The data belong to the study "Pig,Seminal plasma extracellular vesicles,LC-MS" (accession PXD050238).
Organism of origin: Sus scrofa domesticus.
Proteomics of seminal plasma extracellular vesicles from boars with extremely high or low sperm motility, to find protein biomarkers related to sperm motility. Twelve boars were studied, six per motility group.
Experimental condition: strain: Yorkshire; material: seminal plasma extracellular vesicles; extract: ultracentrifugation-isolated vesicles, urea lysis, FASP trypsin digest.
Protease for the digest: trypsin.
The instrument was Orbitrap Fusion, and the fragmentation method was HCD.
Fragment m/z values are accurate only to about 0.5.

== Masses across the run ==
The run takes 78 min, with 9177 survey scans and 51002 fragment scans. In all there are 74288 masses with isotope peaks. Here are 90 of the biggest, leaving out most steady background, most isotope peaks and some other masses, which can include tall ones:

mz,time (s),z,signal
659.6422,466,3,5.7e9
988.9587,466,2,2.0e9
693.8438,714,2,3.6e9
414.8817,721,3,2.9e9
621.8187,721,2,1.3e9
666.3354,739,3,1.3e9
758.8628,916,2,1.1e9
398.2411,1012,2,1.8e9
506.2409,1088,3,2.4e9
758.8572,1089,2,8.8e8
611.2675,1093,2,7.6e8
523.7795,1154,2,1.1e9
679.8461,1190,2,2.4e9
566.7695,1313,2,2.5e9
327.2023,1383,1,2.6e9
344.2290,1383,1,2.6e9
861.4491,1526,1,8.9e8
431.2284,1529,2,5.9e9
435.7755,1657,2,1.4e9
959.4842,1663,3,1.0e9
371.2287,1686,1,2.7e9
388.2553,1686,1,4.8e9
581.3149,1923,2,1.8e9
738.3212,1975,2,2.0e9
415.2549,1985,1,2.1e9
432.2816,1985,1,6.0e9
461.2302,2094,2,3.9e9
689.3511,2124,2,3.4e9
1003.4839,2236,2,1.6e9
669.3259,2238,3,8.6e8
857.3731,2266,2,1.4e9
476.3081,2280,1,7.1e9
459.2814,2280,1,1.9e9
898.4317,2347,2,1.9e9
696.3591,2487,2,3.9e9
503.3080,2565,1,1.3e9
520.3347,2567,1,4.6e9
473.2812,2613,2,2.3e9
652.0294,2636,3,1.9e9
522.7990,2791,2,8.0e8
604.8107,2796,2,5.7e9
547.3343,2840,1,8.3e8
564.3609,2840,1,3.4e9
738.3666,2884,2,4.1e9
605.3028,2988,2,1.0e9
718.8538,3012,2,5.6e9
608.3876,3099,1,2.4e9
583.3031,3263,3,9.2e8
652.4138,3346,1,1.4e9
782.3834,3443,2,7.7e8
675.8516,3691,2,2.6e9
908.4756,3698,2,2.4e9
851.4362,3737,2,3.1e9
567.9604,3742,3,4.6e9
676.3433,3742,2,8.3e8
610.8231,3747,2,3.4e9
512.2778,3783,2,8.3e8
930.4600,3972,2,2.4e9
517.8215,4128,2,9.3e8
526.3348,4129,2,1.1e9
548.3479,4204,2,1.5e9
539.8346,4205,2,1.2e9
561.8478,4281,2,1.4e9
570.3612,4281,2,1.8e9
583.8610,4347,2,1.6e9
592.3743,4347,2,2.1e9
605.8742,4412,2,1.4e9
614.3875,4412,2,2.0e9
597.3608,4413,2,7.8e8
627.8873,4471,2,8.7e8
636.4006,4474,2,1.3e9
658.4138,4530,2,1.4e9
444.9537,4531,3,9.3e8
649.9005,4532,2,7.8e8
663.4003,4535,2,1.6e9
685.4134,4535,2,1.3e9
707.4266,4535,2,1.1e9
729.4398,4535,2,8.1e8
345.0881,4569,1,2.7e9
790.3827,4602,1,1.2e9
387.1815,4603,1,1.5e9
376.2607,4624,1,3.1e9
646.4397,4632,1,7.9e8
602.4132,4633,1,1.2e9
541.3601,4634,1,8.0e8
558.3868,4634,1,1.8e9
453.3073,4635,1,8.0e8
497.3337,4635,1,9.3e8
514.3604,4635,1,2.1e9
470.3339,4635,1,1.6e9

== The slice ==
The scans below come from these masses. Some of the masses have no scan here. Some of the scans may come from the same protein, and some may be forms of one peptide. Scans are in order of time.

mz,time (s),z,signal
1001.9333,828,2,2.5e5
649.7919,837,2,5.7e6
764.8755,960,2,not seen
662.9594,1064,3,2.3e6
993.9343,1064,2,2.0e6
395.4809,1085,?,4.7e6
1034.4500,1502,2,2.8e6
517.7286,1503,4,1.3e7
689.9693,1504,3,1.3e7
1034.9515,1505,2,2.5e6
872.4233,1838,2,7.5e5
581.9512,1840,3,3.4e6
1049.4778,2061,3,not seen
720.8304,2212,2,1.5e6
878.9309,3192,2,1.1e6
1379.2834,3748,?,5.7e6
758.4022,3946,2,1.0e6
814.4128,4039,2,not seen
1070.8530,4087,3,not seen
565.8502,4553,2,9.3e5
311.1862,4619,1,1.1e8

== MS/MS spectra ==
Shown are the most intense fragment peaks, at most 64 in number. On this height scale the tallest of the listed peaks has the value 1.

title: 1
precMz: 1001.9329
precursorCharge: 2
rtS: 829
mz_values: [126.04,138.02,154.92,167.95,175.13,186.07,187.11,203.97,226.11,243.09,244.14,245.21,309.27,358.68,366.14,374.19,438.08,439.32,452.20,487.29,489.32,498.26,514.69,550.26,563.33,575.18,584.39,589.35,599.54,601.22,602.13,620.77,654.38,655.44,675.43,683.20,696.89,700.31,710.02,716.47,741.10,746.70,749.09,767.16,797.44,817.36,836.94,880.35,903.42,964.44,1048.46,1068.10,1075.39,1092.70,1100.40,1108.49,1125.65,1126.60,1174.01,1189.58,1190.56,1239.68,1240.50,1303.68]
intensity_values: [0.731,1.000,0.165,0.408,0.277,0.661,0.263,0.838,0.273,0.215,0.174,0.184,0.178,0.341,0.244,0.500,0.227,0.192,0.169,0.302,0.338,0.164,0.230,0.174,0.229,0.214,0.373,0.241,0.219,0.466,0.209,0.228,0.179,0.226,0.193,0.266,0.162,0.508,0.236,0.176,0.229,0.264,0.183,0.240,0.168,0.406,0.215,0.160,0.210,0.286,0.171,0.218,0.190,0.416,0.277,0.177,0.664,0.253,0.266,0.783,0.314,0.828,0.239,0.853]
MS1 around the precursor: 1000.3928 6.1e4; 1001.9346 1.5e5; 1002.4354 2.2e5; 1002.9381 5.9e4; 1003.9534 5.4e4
Explained peaks: y1 175.13 | y3 374.19 | y4 489.32 | y7 817.36 | y8 964.44 | y10 1189.58 | y11 1303.68 | b2 245.21 | b4 487.29 | b5 601.22 | b6 700.31 | b6-NH3 683.20 | b7-NH3 797.44 | b5 M+1 602.13 | y10 M+1 1190.56
Suggested sequence: DENQNVNPQM[Oxidation]AQEDAQR
ID confidence: 0.99

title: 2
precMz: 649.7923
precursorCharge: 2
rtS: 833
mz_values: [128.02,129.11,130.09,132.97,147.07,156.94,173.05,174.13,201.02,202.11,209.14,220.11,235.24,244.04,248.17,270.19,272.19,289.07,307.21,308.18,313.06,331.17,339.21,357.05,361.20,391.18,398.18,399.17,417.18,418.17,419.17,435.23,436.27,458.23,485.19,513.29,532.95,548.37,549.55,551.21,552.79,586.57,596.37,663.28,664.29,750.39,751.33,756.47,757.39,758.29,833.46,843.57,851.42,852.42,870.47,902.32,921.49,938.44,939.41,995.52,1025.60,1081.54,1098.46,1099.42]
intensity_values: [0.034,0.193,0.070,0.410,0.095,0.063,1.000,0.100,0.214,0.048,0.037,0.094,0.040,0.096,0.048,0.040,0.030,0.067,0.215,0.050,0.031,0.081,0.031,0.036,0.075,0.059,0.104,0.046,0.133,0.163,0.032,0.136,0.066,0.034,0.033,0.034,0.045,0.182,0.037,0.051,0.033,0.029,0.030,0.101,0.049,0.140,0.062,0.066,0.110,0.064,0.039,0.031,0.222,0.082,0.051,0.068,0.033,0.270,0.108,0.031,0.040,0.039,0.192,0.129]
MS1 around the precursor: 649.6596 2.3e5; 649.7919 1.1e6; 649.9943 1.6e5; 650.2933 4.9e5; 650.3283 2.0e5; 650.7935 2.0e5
Explained peaks: y1 147.07 | y2 307.21 | y3 435.23 | y4 548.37 | y5 663.28 | y6 750.39 | y7 851.42 | y8 938.44 | y9 1098.46 | b2 201.02 | b3 361.20 | b7 751.33 | y1-H2O 129.11 | y2-H2O 289.07 | y3-H2O 417.18 | y3-NH3 418.17 | y7-H2O 833.46 | y8-NH3 921.49 | y9-NH3 1081.54 | a2 173.05 | y3-NH3 M+1 419.17 | y4 M+1 549.55 | y5 M+1 664.29 | y7 M+1 852.42 | y8 M+1 939.41 | y9 M+1 1099.42
Suggested sequence: SIC[Carbamidomethyl]STSN[Deamidated]IQC[Carbamidomethyl]K
ID confidence: 0.99

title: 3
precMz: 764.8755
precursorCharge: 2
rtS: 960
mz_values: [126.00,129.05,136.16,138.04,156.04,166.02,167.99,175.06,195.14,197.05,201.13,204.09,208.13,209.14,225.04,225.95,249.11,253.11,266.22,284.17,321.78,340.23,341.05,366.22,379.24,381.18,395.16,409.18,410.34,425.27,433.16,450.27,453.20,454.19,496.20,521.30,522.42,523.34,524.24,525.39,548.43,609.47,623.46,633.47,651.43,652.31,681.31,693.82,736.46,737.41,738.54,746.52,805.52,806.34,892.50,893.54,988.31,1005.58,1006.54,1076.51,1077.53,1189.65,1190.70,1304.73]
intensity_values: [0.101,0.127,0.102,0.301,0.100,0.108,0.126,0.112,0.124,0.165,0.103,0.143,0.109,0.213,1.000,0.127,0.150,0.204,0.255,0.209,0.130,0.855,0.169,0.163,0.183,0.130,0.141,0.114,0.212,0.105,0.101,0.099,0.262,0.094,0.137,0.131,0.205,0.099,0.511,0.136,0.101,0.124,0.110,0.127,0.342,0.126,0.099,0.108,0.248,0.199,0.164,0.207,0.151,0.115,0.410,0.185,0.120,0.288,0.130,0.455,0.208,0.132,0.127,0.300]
Explained peaks: y2 284.17 | y6 805.52 | y7 892.50 | y8 1005.58 | y9 1076.51 | y10 1189.65 | y11 1304.73 | b2 225.04 | b3 340.23 | b4 453.20 | b5 524.24 | b11++ 623.46 | y1-H2O 129.05 | y2-H2O 266.22 | y3-H2O 395.16 | a2 197.05 | a4 425.27 | a5 496.20 | Imm-Y 136.16 | b4 M+1 454.19 | b5 M+1 525.39 | y7 M+1 893.54 | y8 M+1 1006.54 | y9 M+1 1077.53
Suggested sequence: SHDLAISTYQEHK
ID confidence: 0.99

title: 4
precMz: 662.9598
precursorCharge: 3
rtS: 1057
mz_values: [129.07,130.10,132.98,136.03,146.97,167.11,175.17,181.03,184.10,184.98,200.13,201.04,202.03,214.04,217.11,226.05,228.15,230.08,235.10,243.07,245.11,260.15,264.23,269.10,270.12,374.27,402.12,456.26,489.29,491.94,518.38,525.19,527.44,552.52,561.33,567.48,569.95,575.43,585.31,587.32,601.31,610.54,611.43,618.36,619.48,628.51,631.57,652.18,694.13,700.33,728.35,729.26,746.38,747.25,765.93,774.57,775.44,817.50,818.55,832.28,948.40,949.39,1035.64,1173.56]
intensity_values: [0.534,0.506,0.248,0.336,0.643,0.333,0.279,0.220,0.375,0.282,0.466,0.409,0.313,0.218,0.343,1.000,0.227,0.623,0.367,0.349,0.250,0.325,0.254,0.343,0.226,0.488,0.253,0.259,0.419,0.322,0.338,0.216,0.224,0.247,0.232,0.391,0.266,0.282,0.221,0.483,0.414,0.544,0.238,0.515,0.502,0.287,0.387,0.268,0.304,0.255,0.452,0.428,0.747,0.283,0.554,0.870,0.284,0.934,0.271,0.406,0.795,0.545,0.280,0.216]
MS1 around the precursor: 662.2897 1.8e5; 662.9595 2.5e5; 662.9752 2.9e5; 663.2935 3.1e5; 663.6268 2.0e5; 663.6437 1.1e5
Relative to scan 1, this peptide measures about 15.99 Da lighter. Shared peaks include that scan's b2, b5, b6, y1, y3, y4 and y7. Shifted by that mass: that scan's y8 to 948.40, y10 to 1173.56.
Explained peaks: y1 175.17 | y3 374.27 | y4 489.29 | y5 618.36 | y6 746.38 | y7 817.50 | y8 948.40 | y10 1173.56 | y10++ 587.32 | y12++ 694.13 | b2 245.11 | b5 601.31 | b6 700.33 | b8++ 456.26 | a2 217.11 | y6 M+1 747.25 | y7 M+1 818.55 | y8 M+1 949.39
Suggested sequence: DENQNVNPQMAQEDAQR
ID confidence: 0.99

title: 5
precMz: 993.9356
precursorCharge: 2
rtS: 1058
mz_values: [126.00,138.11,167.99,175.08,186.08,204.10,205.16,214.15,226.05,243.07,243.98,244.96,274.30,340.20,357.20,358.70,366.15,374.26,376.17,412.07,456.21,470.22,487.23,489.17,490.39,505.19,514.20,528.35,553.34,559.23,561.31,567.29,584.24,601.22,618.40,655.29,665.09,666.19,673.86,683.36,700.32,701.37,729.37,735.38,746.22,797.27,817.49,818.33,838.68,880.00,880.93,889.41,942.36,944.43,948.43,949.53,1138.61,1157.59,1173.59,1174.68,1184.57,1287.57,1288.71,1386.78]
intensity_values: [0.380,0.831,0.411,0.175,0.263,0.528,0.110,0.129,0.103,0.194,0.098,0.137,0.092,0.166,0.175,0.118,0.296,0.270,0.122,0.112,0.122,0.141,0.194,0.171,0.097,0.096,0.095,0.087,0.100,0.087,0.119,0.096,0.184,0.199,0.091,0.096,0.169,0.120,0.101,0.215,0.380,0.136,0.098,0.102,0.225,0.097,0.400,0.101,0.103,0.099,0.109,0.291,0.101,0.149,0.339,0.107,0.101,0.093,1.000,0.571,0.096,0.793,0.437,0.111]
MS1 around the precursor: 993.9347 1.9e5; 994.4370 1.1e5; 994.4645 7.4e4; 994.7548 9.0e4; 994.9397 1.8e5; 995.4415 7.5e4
Same neutral mass as scan 4, in a different charge state and at about the same time. Recurring here: scan 4's y1, y3, y4, y5, y6, y7, y8 and y10.
Explained peaks: y1 175.08 | y3 374.26 | y4 489.17 | y5 618.40 | y6 746.22 | y7 817.49 | y8 948.43 | y10 1173.59 | y11 1287.57 | y12 1386.78 | b2 244.96 | b4 487.23 | b5 601.22 | b6 700.32 | y3-NH3 357.20 | y6-NH3 729.37 | b4-NH3 470.22 | b5-NH3 584.24 | b6-NH3 683.36 | b7-NH3 797.27 | b6 M+1 701.37 | y7 M+1 818.33 | y8 M+1 949.53 | y10 M+1 1174.68 | y11 M+1 1288.71
Suggested sequence: DENQNVNPQMAQEDAQR
ID confidence: 0.99

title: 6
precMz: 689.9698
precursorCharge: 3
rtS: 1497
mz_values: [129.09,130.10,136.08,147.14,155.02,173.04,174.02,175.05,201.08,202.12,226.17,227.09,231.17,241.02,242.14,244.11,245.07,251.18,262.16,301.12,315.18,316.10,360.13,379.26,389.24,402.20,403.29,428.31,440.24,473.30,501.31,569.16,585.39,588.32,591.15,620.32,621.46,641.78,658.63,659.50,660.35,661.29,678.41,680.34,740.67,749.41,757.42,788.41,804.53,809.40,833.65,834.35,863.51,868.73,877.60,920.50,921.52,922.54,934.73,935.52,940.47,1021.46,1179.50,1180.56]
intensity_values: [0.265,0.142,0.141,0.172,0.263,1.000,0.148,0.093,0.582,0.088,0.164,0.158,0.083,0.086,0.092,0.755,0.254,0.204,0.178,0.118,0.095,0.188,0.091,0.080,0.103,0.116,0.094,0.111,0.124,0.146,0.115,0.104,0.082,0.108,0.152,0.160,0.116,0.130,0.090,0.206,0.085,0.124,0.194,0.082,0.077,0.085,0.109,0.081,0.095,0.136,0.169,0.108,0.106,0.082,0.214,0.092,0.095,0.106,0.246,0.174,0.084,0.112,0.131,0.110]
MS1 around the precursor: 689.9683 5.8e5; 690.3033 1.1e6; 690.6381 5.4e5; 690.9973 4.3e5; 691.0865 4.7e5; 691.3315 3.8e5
Explained peaks: y1 147.14 | y2 244.11 | y3 315.18 | y4 402.20 | y5 473.30 | y6 620.32 | y7 757.42 | y7++ 379.26 | y8 920.50 | y10 1179.50 | y12++ 740.67 | y16++ 934.73 | b2 201.08 | b3 316.10 | b15++ 877.60 | y1-H2O 129.09 | y2-H2O 226.17 | a2 173.04 | y14++ or b14++ 833.65 | Imm-Y 136.08 | y10 M+1 1180.56
Suggested sequence: AEDSGEYHC[Carbamidomethyl]VYHFASAPK
ID confidence: 0.99

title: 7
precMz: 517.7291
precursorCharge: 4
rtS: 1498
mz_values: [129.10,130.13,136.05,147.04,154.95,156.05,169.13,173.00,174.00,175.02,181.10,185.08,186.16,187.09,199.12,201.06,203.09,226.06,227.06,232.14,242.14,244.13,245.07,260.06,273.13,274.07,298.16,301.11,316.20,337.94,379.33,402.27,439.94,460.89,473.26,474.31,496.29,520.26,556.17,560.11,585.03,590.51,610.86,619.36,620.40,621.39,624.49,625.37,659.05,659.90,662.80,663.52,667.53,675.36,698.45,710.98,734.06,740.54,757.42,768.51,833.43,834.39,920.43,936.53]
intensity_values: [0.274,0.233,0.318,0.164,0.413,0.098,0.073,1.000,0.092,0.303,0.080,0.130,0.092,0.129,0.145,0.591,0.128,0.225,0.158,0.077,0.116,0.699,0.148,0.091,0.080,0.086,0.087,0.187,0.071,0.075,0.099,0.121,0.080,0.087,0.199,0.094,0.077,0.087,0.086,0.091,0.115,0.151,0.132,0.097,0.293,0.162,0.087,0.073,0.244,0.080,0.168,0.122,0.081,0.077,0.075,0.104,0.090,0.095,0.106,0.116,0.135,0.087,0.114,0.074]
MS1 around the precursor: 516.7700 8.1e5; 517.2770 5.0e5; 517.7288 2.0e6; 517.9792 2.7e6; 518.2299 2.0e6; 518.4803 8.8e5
Same neutral mass as scan 6, in a different charge state and at about the same time. Shared peaks include scan 6's y2, y4, y5, y6, y7, y7++, y8 and y12++.
Explained peaks: y1 147.04 | y2 244.13 | y4 402.27 | y5 473.26 | y6 620.40 | y7 757.42 | y7++ 379.33 | y8 920.43 | y8++ 460.89 | y10++ 590.51 | y11++ 659.05 | y12++ 740.54 | y14++ 833.43 | b2 201.06 | b3 316.20 | y1-H2O 129.10 | a2 173.00 | y3-NH3 or b3-H2O 298.16 | y14+++ or b14+++ 556.17 | Imm-Y 136.05
Suggested sequence: AEDSGEYHC[Carbamidomethyl]VYHFASAPK
ID confidence: 0.99

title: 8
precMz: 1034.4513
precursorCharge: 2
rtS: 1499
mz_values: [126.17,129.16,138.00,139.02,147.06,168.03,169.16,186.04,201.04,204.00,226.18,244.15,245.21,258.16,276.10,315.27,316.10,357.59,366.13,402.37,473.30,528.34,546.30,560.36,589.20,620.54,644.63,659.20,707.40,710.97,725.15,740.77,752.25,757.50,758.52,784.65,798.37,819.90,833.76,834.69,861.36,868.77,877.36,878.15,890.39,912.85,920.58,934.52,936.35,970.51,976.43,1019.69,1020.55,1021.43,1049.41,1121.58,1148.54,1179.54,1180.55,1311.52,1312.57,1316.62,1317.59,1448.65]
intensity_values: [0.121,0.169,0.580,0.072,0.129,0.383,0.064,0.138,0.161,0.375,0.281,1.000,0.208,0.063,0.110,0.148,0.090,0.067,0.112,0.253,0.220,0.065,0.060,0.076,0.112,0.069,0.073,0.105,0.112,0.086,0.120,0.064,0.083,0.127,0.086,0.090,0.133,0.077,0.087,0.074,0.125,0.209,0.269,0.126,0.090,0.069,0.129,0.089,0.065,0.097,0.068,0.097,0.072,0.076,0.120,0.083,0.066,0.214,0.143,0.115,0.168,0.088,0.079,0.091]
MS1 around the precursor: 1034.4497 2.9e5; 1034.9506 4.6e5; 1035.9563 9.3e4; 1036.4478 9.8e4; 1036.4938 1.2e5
The same neutral mass as scan 6, at another charge and at about the same time. The peaks in common include scan 6's y4, y5, y6, y7, y8, y10, y12++ and y16++.
Explained peaks: y1 147.06 | y2 244.15 | y3 315.27 | y4 402.37 | y5 473.30 | y6 620.54 | y7 757.50 | y8 920.58 | y9 1019.69 | y10 1179.54 | y11 1316.62 | y11++ 659.20 | y12++ 740.77 | y16++ 934.52 | b2 201.04 | b6 589.20 | b7 752.25 | b9 1049.41 | b10 1148.54 | b11 1311.52 | b12 1448.65 | b13++ 798.37 | b16++ 912.85 | y1-H2O 129.16 | y2-H2O 226.18 | a8 861.36 | a9 1021.43 | y14++ or b14++ 833.76 | b15++ or y15++ 877.36 | y9 M+1 1020.55 | y10 M+1 1180.55 | y11 M+1 1317.59
Suggested sequence: AEDSGEYHC[Carbamidomethyl]VYHFASAPK
ID confidence: 0.99

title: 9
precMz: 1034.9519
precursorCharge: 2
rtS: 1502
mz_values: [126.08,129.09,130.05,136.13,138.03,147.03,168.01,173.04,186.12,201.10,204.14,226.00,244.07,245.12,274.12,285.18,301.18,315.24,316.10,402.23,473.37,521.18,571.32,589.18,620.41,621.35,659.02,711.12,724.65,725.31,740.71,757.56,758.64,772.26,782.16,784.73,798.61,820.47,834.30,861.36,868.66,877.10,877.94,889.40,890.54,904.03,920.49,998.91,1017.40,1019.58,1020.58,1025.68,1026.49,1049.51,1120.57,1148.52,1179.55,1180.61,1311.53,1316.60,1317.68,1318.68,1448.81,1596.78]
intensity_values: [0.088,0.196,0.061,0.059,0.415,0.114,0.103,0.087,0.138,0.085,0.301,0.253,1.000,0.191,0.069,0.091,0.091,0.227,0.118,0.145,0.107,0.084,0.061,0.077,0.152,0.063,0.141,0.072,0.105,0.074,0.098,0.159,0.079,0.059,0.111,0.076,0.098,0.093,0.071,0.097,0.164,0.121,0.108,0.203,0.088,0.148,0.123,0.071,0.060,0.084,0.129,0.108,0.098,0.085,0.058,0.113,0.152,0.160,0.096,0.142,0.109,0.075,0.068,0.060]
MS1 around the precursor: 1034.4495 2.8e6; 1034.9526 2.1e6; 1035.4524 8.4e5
Explained peaks: y1 147.03 | y2 244.07 | y3 315.24 | y4 402.23 | y5 473.37 | y6 620.41 | y7 757.56 | y8 920.49 | y9 1019.58 | y10 1179.55 | y11 1316.60 | y11++ 659.02 | y15++ 877.10 | y17++ 998.91 | b2 201.10 | b3 316.10 | b6 589.18 | b8 889.40 | b9 1049.51 | b10 1148.52 | b11 1311.53 | y1-H2O 129.09 | b6-H2O 571.32 | a2 173.04 | a8 861.36 | a10 1120.57 | precursor-H2O++ 1025.68 | Imm-Y 136.13 | y6 M+1 621.35 | y7 M+1 758.64 | b8 M+1 890.54 | y11 M+1 1317.68
Suggested sequence: AEDSGEYHC[Carbamidomethyl]VYHFASAPK via the M+1 peak
ID confidence: 0.99

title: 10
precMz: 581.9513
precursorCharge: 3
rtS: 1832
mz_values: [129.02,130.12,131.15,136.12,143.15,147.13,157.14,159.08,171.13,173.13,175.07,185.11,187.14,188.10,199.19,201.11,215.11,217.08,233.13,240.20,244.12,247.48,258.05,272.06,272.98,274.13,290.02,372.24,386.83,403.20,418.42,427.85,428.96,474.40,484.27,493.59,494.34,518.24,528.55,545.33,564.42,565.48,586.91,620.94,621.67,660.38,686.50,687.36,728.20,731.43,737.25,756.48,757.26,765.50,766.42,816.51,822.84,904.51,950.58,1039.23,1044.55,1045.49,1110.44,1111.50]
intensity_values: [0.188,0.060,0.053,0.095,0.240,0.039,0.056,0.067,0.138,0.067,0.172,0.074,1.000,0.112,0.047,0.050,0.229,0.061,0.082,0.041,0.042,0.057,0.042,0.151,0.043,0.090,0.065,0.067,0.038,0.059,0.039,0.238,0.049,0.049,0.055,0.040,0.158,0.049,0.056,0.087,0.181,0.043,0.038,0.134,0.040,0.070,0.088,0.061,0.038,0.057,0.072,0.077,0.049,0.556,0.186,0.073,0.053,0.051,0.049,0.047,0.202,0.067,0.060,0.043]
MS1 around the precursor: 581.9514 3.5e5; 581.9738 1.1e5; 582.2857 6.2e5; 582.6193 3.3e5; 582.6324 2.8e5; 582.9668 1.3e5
Explained peaks: y1 175.07 | y3 494.34 | y7++ 427.85 | y10++ 564.42 | y11++ 620.94 | y12++ 686.50 | y14++ 765.50 | b2 215.11 | b3 272.06 | a2 187.14 | a3 244.12 | Imm-Y 136.12
Suggested sequence: TLGTMIASDTSGDYRR
ID confidence: 0.99

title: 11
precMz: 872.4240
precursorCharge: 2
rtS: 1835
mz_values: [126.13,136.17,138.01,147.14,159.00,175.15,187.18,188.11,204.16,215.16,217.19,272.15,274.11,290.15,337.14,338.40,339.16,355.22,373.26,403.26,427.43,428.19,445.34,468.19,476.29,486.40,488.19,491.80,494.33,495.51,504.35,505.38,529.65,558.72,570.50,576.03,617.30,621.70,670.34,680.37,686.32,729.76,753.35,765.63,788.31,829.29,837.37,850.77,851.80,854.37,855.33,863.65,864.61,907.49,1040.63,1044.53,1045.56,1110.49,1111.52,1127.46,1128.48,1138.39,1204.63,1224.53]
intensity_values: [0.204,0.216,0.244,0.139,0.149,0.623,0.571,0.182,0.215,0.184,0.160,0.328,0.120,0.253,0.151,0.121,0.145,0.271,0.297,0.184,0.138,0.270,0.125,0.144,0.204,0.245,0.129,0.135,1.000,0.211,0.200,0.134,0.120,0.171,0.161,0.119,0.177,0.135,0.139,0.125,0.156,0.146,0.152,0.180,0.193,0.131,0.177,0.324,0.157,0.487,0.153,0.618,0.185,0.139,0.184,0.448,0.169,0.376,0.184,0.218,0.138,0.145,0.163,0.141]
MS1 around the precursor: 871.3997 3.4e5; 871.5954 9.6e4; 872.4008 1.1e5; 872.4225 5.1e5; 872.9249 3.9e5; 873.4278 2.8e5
The same neutral mass as scan 10, at another charge and at about the same time. The peaks in common include that scan's b2, b3, y1, y3, y12++ and y14++.
Explained peaks: y1 175.15 | y3 494.33 | y6 753.35 | y7 854.37 | y10 1127.46 | y12++ 686.32 | y14++ 765.63 | b2 215.16 | b3 272.15 | b4 373.26 | b5 504.35 | b6 617.30 | y7-NH3 837.37 | y10-NH3 1110.49 | b4-H2O 355.22 | b7-H2O 670.34 | a2 187.18 | a5 or y3-H2O 476.29 | precursor-H2O++ 863.65 | Imm-Y 136.17 | y3 M+1 495.51 | y7 M+1 855.33 | y10-NH3 M+1 1111.52 | y10 M+1 1128.48
Suggested sequence: TLGTMIASDTSGDYRR
ID confidence: 0.99

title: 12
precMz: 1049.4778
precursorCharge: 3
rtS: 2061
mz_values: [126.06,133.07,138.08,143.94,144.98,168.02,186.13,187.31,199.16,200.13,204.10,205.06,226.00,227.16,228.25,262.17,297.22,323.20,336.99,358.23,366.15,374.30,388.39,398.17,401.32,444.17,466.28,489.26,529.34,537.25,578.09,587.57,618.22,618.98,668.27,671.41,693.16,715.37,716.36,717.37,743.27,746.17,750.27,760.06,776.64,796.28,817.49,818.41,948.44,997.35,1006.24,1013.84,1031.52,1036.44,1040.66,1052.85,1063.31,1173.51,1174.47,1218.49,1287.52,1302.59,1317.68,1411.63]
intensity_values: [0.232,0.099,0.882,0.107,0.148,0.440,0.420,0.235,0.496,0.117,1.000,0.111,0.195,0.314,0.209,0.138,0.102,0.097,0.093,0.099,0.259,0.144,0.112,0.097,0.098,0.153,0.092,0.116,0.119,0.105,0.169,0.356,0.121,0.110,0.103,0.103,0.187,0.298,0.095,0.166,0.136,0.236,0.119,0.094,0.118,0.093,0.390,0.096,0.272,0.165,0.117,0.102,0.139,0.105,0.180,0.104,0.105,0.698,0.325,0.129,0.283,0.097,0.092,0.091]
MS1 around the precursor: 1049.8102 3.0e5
Explained peaks: y3 374.30 | y4 489.26 | y5 618.22 | y7 817.49 | y8 948.44 | y10 1173.51 | y10++ 587.57 | y11 1287.52 | y18+++ 715.37 | b2 227.16 | b13++ 760.06 | b18++ 1036.44 | a2 199.16 | y7 M+1 818.41 | y10 M+1 1174.47
Suggested sequence: LLVSMC[Carbamidomethyl]QGNRDEN[Deamidated]QNVNPQMAQEDAQR
ID confidence: 0.35
Could also be: LLVSMC[Carbamidomethyl]QGN[Deamidated]RDENQNVNPQMAQEDAQR, 0.20; LLVSMC[Carbamidomethyl]QGNRDENQN[Deamidated]VNPQMAQEDAQR, 0.15
Too few site-determining ions to place the modification firmly.

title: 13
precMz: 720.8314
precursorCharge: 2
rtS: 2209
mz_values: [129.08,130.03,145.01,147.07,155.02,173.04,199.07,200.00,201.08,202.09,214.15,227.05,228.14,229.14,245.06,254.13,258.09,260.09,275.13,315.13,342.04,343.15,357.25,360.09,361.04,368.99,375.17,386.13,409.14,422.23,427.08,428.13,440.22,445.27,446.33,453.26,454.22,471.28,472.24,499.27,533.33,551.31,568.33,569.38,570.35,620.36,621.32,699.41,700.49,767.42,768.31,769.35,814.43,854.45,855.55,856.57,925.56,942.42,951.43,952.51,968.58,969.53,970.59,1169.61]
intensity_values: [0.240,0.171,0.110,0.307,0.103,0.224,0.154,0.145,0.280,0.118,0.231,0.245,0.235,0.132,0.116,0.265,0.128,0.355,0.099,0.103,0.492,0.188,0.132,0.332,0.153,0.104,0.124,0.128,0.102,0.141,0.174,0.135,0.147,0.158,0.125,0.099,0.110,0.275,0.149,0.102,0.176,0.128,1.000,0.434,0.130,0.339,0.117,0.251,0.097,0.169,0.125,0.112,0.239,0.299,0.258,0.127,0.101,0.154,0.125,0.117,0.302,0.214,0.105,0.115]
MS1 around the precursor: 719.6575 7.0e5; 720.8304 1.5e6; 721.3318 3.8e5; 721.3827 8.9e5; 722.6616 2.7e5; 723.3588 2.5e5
Explained peaks: y1 147.07 | y2 260.09 | y3 375.17 | y4 446.33 | y5 533.33 | y6 620.36 | y7 767.42 | y8 854.45 | y9 968.58 | b2 245.06 | b3 360.09 | y1-H2O 129.08 | y3-H2O 357.25 | y9-NH3 951.43 | b2-H2O 227.05 | b3-H2O 342.04 | a4 445.27 | y6 M+1 621.32 | y9 M+1 969.53
Suggested sequence: EDDLNSFSSADLK
ID confidence: 0.99

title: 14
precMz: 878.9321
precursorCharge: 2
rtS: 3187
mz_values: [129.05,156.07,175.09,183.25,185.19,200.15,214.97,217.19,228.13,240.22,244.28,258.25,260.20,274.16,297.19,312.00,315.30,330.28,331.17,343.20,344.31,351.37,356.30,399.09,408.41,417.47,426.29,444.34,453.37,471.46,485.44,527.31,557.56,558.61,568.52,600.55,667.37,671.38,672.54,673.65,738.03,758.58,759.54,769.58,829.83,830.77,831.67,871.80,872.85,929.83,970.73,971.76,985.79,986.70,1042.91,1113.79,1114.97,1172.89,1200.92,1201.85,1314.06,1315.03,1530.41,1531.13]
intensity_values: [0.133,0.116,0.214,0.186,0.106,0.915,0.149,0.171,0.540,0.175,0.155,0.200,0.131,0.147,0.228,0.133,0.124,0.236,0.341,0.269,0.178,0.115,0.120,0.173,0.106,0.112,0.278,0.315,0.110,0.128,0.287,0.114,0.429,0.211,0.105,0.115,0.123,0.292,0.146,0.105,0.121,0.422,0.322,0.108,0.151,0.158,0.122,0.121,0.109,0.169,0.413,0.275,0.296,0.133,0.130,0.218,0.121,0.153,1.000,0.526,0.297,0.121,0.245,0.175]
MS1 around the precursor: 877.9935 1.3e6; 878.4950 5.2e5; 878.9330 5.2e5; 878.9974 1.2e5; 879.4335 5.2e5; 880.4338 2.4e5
Explained peaks: y1 175.09 | y3 485.44 | y5 671.38 | y6 758.58 | y7 871.80 | y8 985.79 | y9 1113.79 | y10 1200.92 | y11 1314.06 | b2 228.13 | b3 315.30 | b4 444.34 | b5 557.56 | b3-H2O 297.19 | b4-H2O 426.29 | a2 200.15 | b5 M+1 558.61 | y5 M+1 672.54 | y8 M+1 986.70 | y9 M+1 1114.97 | y10 M+1 1201.85 | y11 M+1 1315.03
Suggested sequence: NISEISQNLSGEYFR
ID confidence: 0.99

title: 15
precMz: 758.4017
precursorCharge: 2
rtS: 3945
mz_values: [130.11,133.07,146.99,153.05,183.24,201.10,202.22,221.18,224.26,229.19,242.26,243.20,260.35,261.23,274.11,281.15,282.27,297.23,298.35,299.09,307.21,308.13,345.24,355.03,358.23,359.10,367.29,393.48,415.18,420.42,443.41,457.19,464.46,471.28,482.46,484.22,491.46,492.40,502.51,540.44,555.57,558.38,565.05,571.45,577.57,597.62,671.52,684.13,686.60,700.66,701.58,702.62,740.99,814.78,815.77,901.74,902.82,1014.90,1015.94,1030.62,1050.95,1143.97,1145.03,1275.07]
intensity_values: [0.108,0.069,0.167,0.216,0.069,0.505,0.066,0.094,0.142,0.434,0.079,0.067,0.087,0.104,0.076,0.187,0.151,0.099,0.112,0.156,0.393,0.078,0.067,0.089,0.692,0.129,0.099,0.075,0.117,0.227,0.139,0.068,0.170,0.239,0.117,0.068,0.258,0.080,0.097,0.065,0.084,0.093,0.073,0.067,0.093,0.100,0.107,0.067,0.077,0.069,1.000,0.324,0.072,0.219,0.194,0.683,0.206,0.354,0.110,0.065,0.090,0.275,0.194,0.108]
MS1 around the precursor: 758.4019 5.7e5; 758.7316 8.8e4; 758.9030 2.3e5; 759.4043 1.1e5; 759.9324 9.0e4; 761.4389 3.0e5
Explained peaks: y2 307.21 | y3 420.42 | y4 491.46 | y6 701.58 | y7 814.78 | y8 901.74 | y9 1014.90 | y10 1143.97 | y11 1275.07 | y12++ 686.60 | b3 242.26 | b5 502.51 | b3-H2O 224.26 | b5-H2O 484.22 | b6-H2O 597.62 | a4 345.24 | y4 M+1 492.40 | y8 M+1 902.82 | y9 M+1 1015.94 | y10 M+1 1145.03
Suggested sequence: GSPMEISLPIALC[Carbamidomethyl]K
ID confidence: 0.99

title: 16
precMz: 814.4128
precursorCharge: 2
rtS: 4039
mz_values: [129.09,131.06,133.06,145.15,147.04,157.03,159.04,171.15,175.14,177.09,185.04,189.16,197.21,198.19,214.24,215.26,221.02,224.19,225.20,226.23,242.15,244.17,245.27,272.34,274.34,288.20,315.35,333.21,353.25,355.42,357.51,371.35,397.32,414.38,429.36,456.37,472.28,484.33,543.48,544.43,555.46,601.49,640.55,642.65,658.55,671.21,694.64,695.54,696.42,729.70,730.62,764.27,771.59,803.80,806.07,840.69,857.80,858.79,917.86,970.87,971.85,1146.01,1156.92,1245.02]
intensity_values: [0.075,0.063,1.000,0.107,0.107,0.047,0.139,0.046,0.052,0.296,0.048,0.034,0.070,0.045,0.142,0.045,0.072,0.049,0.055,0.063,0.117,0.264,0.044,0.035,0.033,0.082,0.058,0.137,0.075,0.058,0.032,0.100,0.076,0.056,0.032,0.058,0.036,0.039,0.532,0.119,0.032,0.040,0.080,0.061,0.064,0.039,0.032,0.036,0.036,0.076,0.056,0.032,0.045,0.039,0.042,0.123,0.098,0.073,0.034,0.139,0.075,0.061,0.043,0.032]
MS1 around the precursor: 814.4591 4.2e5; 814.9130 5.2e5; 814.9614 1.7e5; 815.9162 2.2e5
Explained peaks: y1 147.04 | y2 333.21 | y4 543.48 | y5 642.65 | y6 729.70 | y7 857.80 | y8 970.87 | y9 1156.92 | y11++ 671.21 | b3 288.20 | b5 472.28 | b6 658.55 | b7 771.59 | y2-H2O 315.35 | y7-NH3 840.69 | b6-H2O 640.55 | a2 145.15 | Imm-W 159.04 | y4 M+1 544.43 | y8 M+1 971.85
Suggested sequence: DGDPSWIQSVPIWK
ID confidence: 0.99

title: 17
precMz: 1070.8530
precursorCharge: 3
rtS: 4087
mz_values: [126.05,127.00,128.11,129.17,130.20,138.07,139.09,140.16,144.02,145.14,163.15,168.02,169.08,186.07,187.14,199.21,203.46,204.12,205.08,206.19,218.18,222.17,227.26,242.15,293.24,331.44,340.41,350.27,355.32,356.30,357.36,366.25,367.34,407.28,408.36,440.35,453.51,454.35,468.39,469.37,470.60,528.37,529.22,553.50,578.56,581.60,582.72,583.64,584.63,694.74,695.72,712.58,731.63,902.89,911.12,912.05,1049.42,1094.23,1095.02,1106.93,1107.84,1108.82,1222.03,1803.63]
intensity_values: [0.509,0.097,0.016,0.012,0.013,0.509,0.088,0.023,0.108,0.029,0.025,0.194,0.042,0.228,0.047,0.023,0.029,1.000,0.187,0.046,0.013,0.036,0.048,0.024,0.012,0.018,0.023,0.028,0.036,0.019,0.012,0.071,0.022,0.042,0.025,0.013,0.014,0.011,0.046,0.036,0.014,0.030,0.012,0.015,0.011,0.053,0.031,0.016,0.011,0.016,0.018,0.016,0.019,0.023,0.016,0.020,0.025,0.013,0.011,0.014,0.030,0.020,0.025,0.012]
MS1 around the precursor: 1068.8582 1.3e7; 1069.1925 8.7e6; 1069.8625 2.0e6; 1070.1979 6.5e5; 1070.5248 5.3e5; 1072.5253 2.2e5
Explained peaks: no assignments
Suggested sequence: unassigned

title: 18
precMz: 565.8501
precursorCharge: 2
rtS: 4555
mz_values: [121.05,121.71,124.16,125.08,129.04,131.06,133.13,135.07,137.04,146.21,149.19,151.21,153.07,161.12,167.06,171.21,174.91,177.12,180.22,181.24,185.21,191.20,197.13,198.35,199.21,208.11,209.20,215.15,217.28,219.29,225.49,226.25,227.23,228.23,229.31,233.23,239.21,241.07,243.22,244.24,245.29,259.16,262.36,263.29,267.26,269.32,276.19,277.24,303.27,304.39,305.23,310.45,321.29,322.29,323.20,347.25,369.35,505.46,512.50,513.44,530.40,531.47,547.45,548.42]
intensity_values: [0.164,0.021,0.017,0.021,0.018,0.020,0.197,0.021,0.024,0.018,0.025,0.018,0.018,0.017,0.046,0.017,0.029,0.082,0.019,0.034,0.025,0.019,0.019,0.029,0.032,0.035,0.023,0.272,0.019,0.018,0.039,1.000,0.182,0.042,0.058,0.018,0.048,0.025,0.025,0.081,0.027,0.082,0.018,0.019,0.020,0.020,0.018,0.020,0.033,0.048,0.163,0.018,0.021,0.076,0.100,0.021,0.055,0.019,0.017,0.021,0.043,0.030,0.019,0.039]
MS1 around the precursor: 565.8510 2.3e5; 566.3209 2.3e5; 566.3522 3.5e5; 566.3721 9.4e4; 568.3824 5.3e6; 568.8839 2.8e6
Explained peaks: no assignments
Suggested sequence: none found

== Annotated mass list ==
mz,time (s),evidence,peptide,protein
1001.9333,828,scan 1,DENQNVNPQM[Oxidation]AQEDAQR,ANXA7
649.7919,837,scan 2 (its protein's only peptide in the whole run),SIC[Carbamidomethyl]STSN[Deamidated]IQC[Carbamidomethyl]K,RNASE4 (rests on one peptide)
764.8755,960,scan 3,SHDLAISTYQEHK,LTA4H
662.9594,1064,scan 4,DENQNVNPQMAQEDAQR,ANXA7
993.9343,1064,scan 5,DENQNVNPQMAQEDAQR,ANXA7
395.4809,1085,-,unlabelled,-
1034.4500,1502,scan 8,AEDSGEYHC[Carbamidomethyl]VYHFASAPK,NPTN
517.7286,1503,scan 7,AEDSGEYHC[Carbamidomethyl]VYHFASAPK,NPTN
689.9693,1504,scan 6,AEDSGEYHC[Carbamidomethyl]VYHFASAPK,NPTN
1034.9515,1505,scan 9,AEDSGEYHC[Carbamidomethyl]VYHFASAPK via the M+1 peak,NPTN
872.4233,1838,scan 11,TLGTMIASDTSGDYRR,ANXA7
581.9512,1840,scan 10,TLGTMIASDTSGDYRR,ANXA7
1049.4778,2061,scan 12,LLVSMC[Carbamidomethyl]QGNRDEN[Deamidated]QNVNPQMAQEDAQR (only a guess),"ANXA7, if the peptide is right"
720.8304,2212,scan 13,EDDLNSFSSADLK,LTA4H
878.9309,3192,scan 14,NISEISQNLSGEYFR,SULT2B1
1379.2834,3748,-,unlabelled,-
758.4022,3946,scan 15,GSPMEISLPIALC[Carbamidomethyl]K,LTA4H
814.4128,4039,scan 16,DGDPSWIQSVPIWK,SULT2B1
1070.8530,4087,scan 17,unlabelled,-
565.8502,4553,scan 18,unlabelled,-
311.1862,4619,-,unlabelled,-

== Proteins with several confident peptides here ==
- Scans 1, 4, 5, 10 and 11: 2 peptides of Annexin (ANXA7, A0A8D1H0T0). These scans cover residues 410-426 and 543-558 of its 566 residues. Scan 12 may belong here too.
- Scans 3, 13 and 15: 3 peptides of Leukotriene A(4) hydrolase (LTA4H, A0A8D0PU24). These scans cover residues 84-97, 482-494 and 582-594 of its 612 residues.
- Scans 14 and 16: 2 peptides of Sulfotransferase (SULT2B1, I3LRP8). These scans cover residues 19-33 and 85-98 of its 338 residues.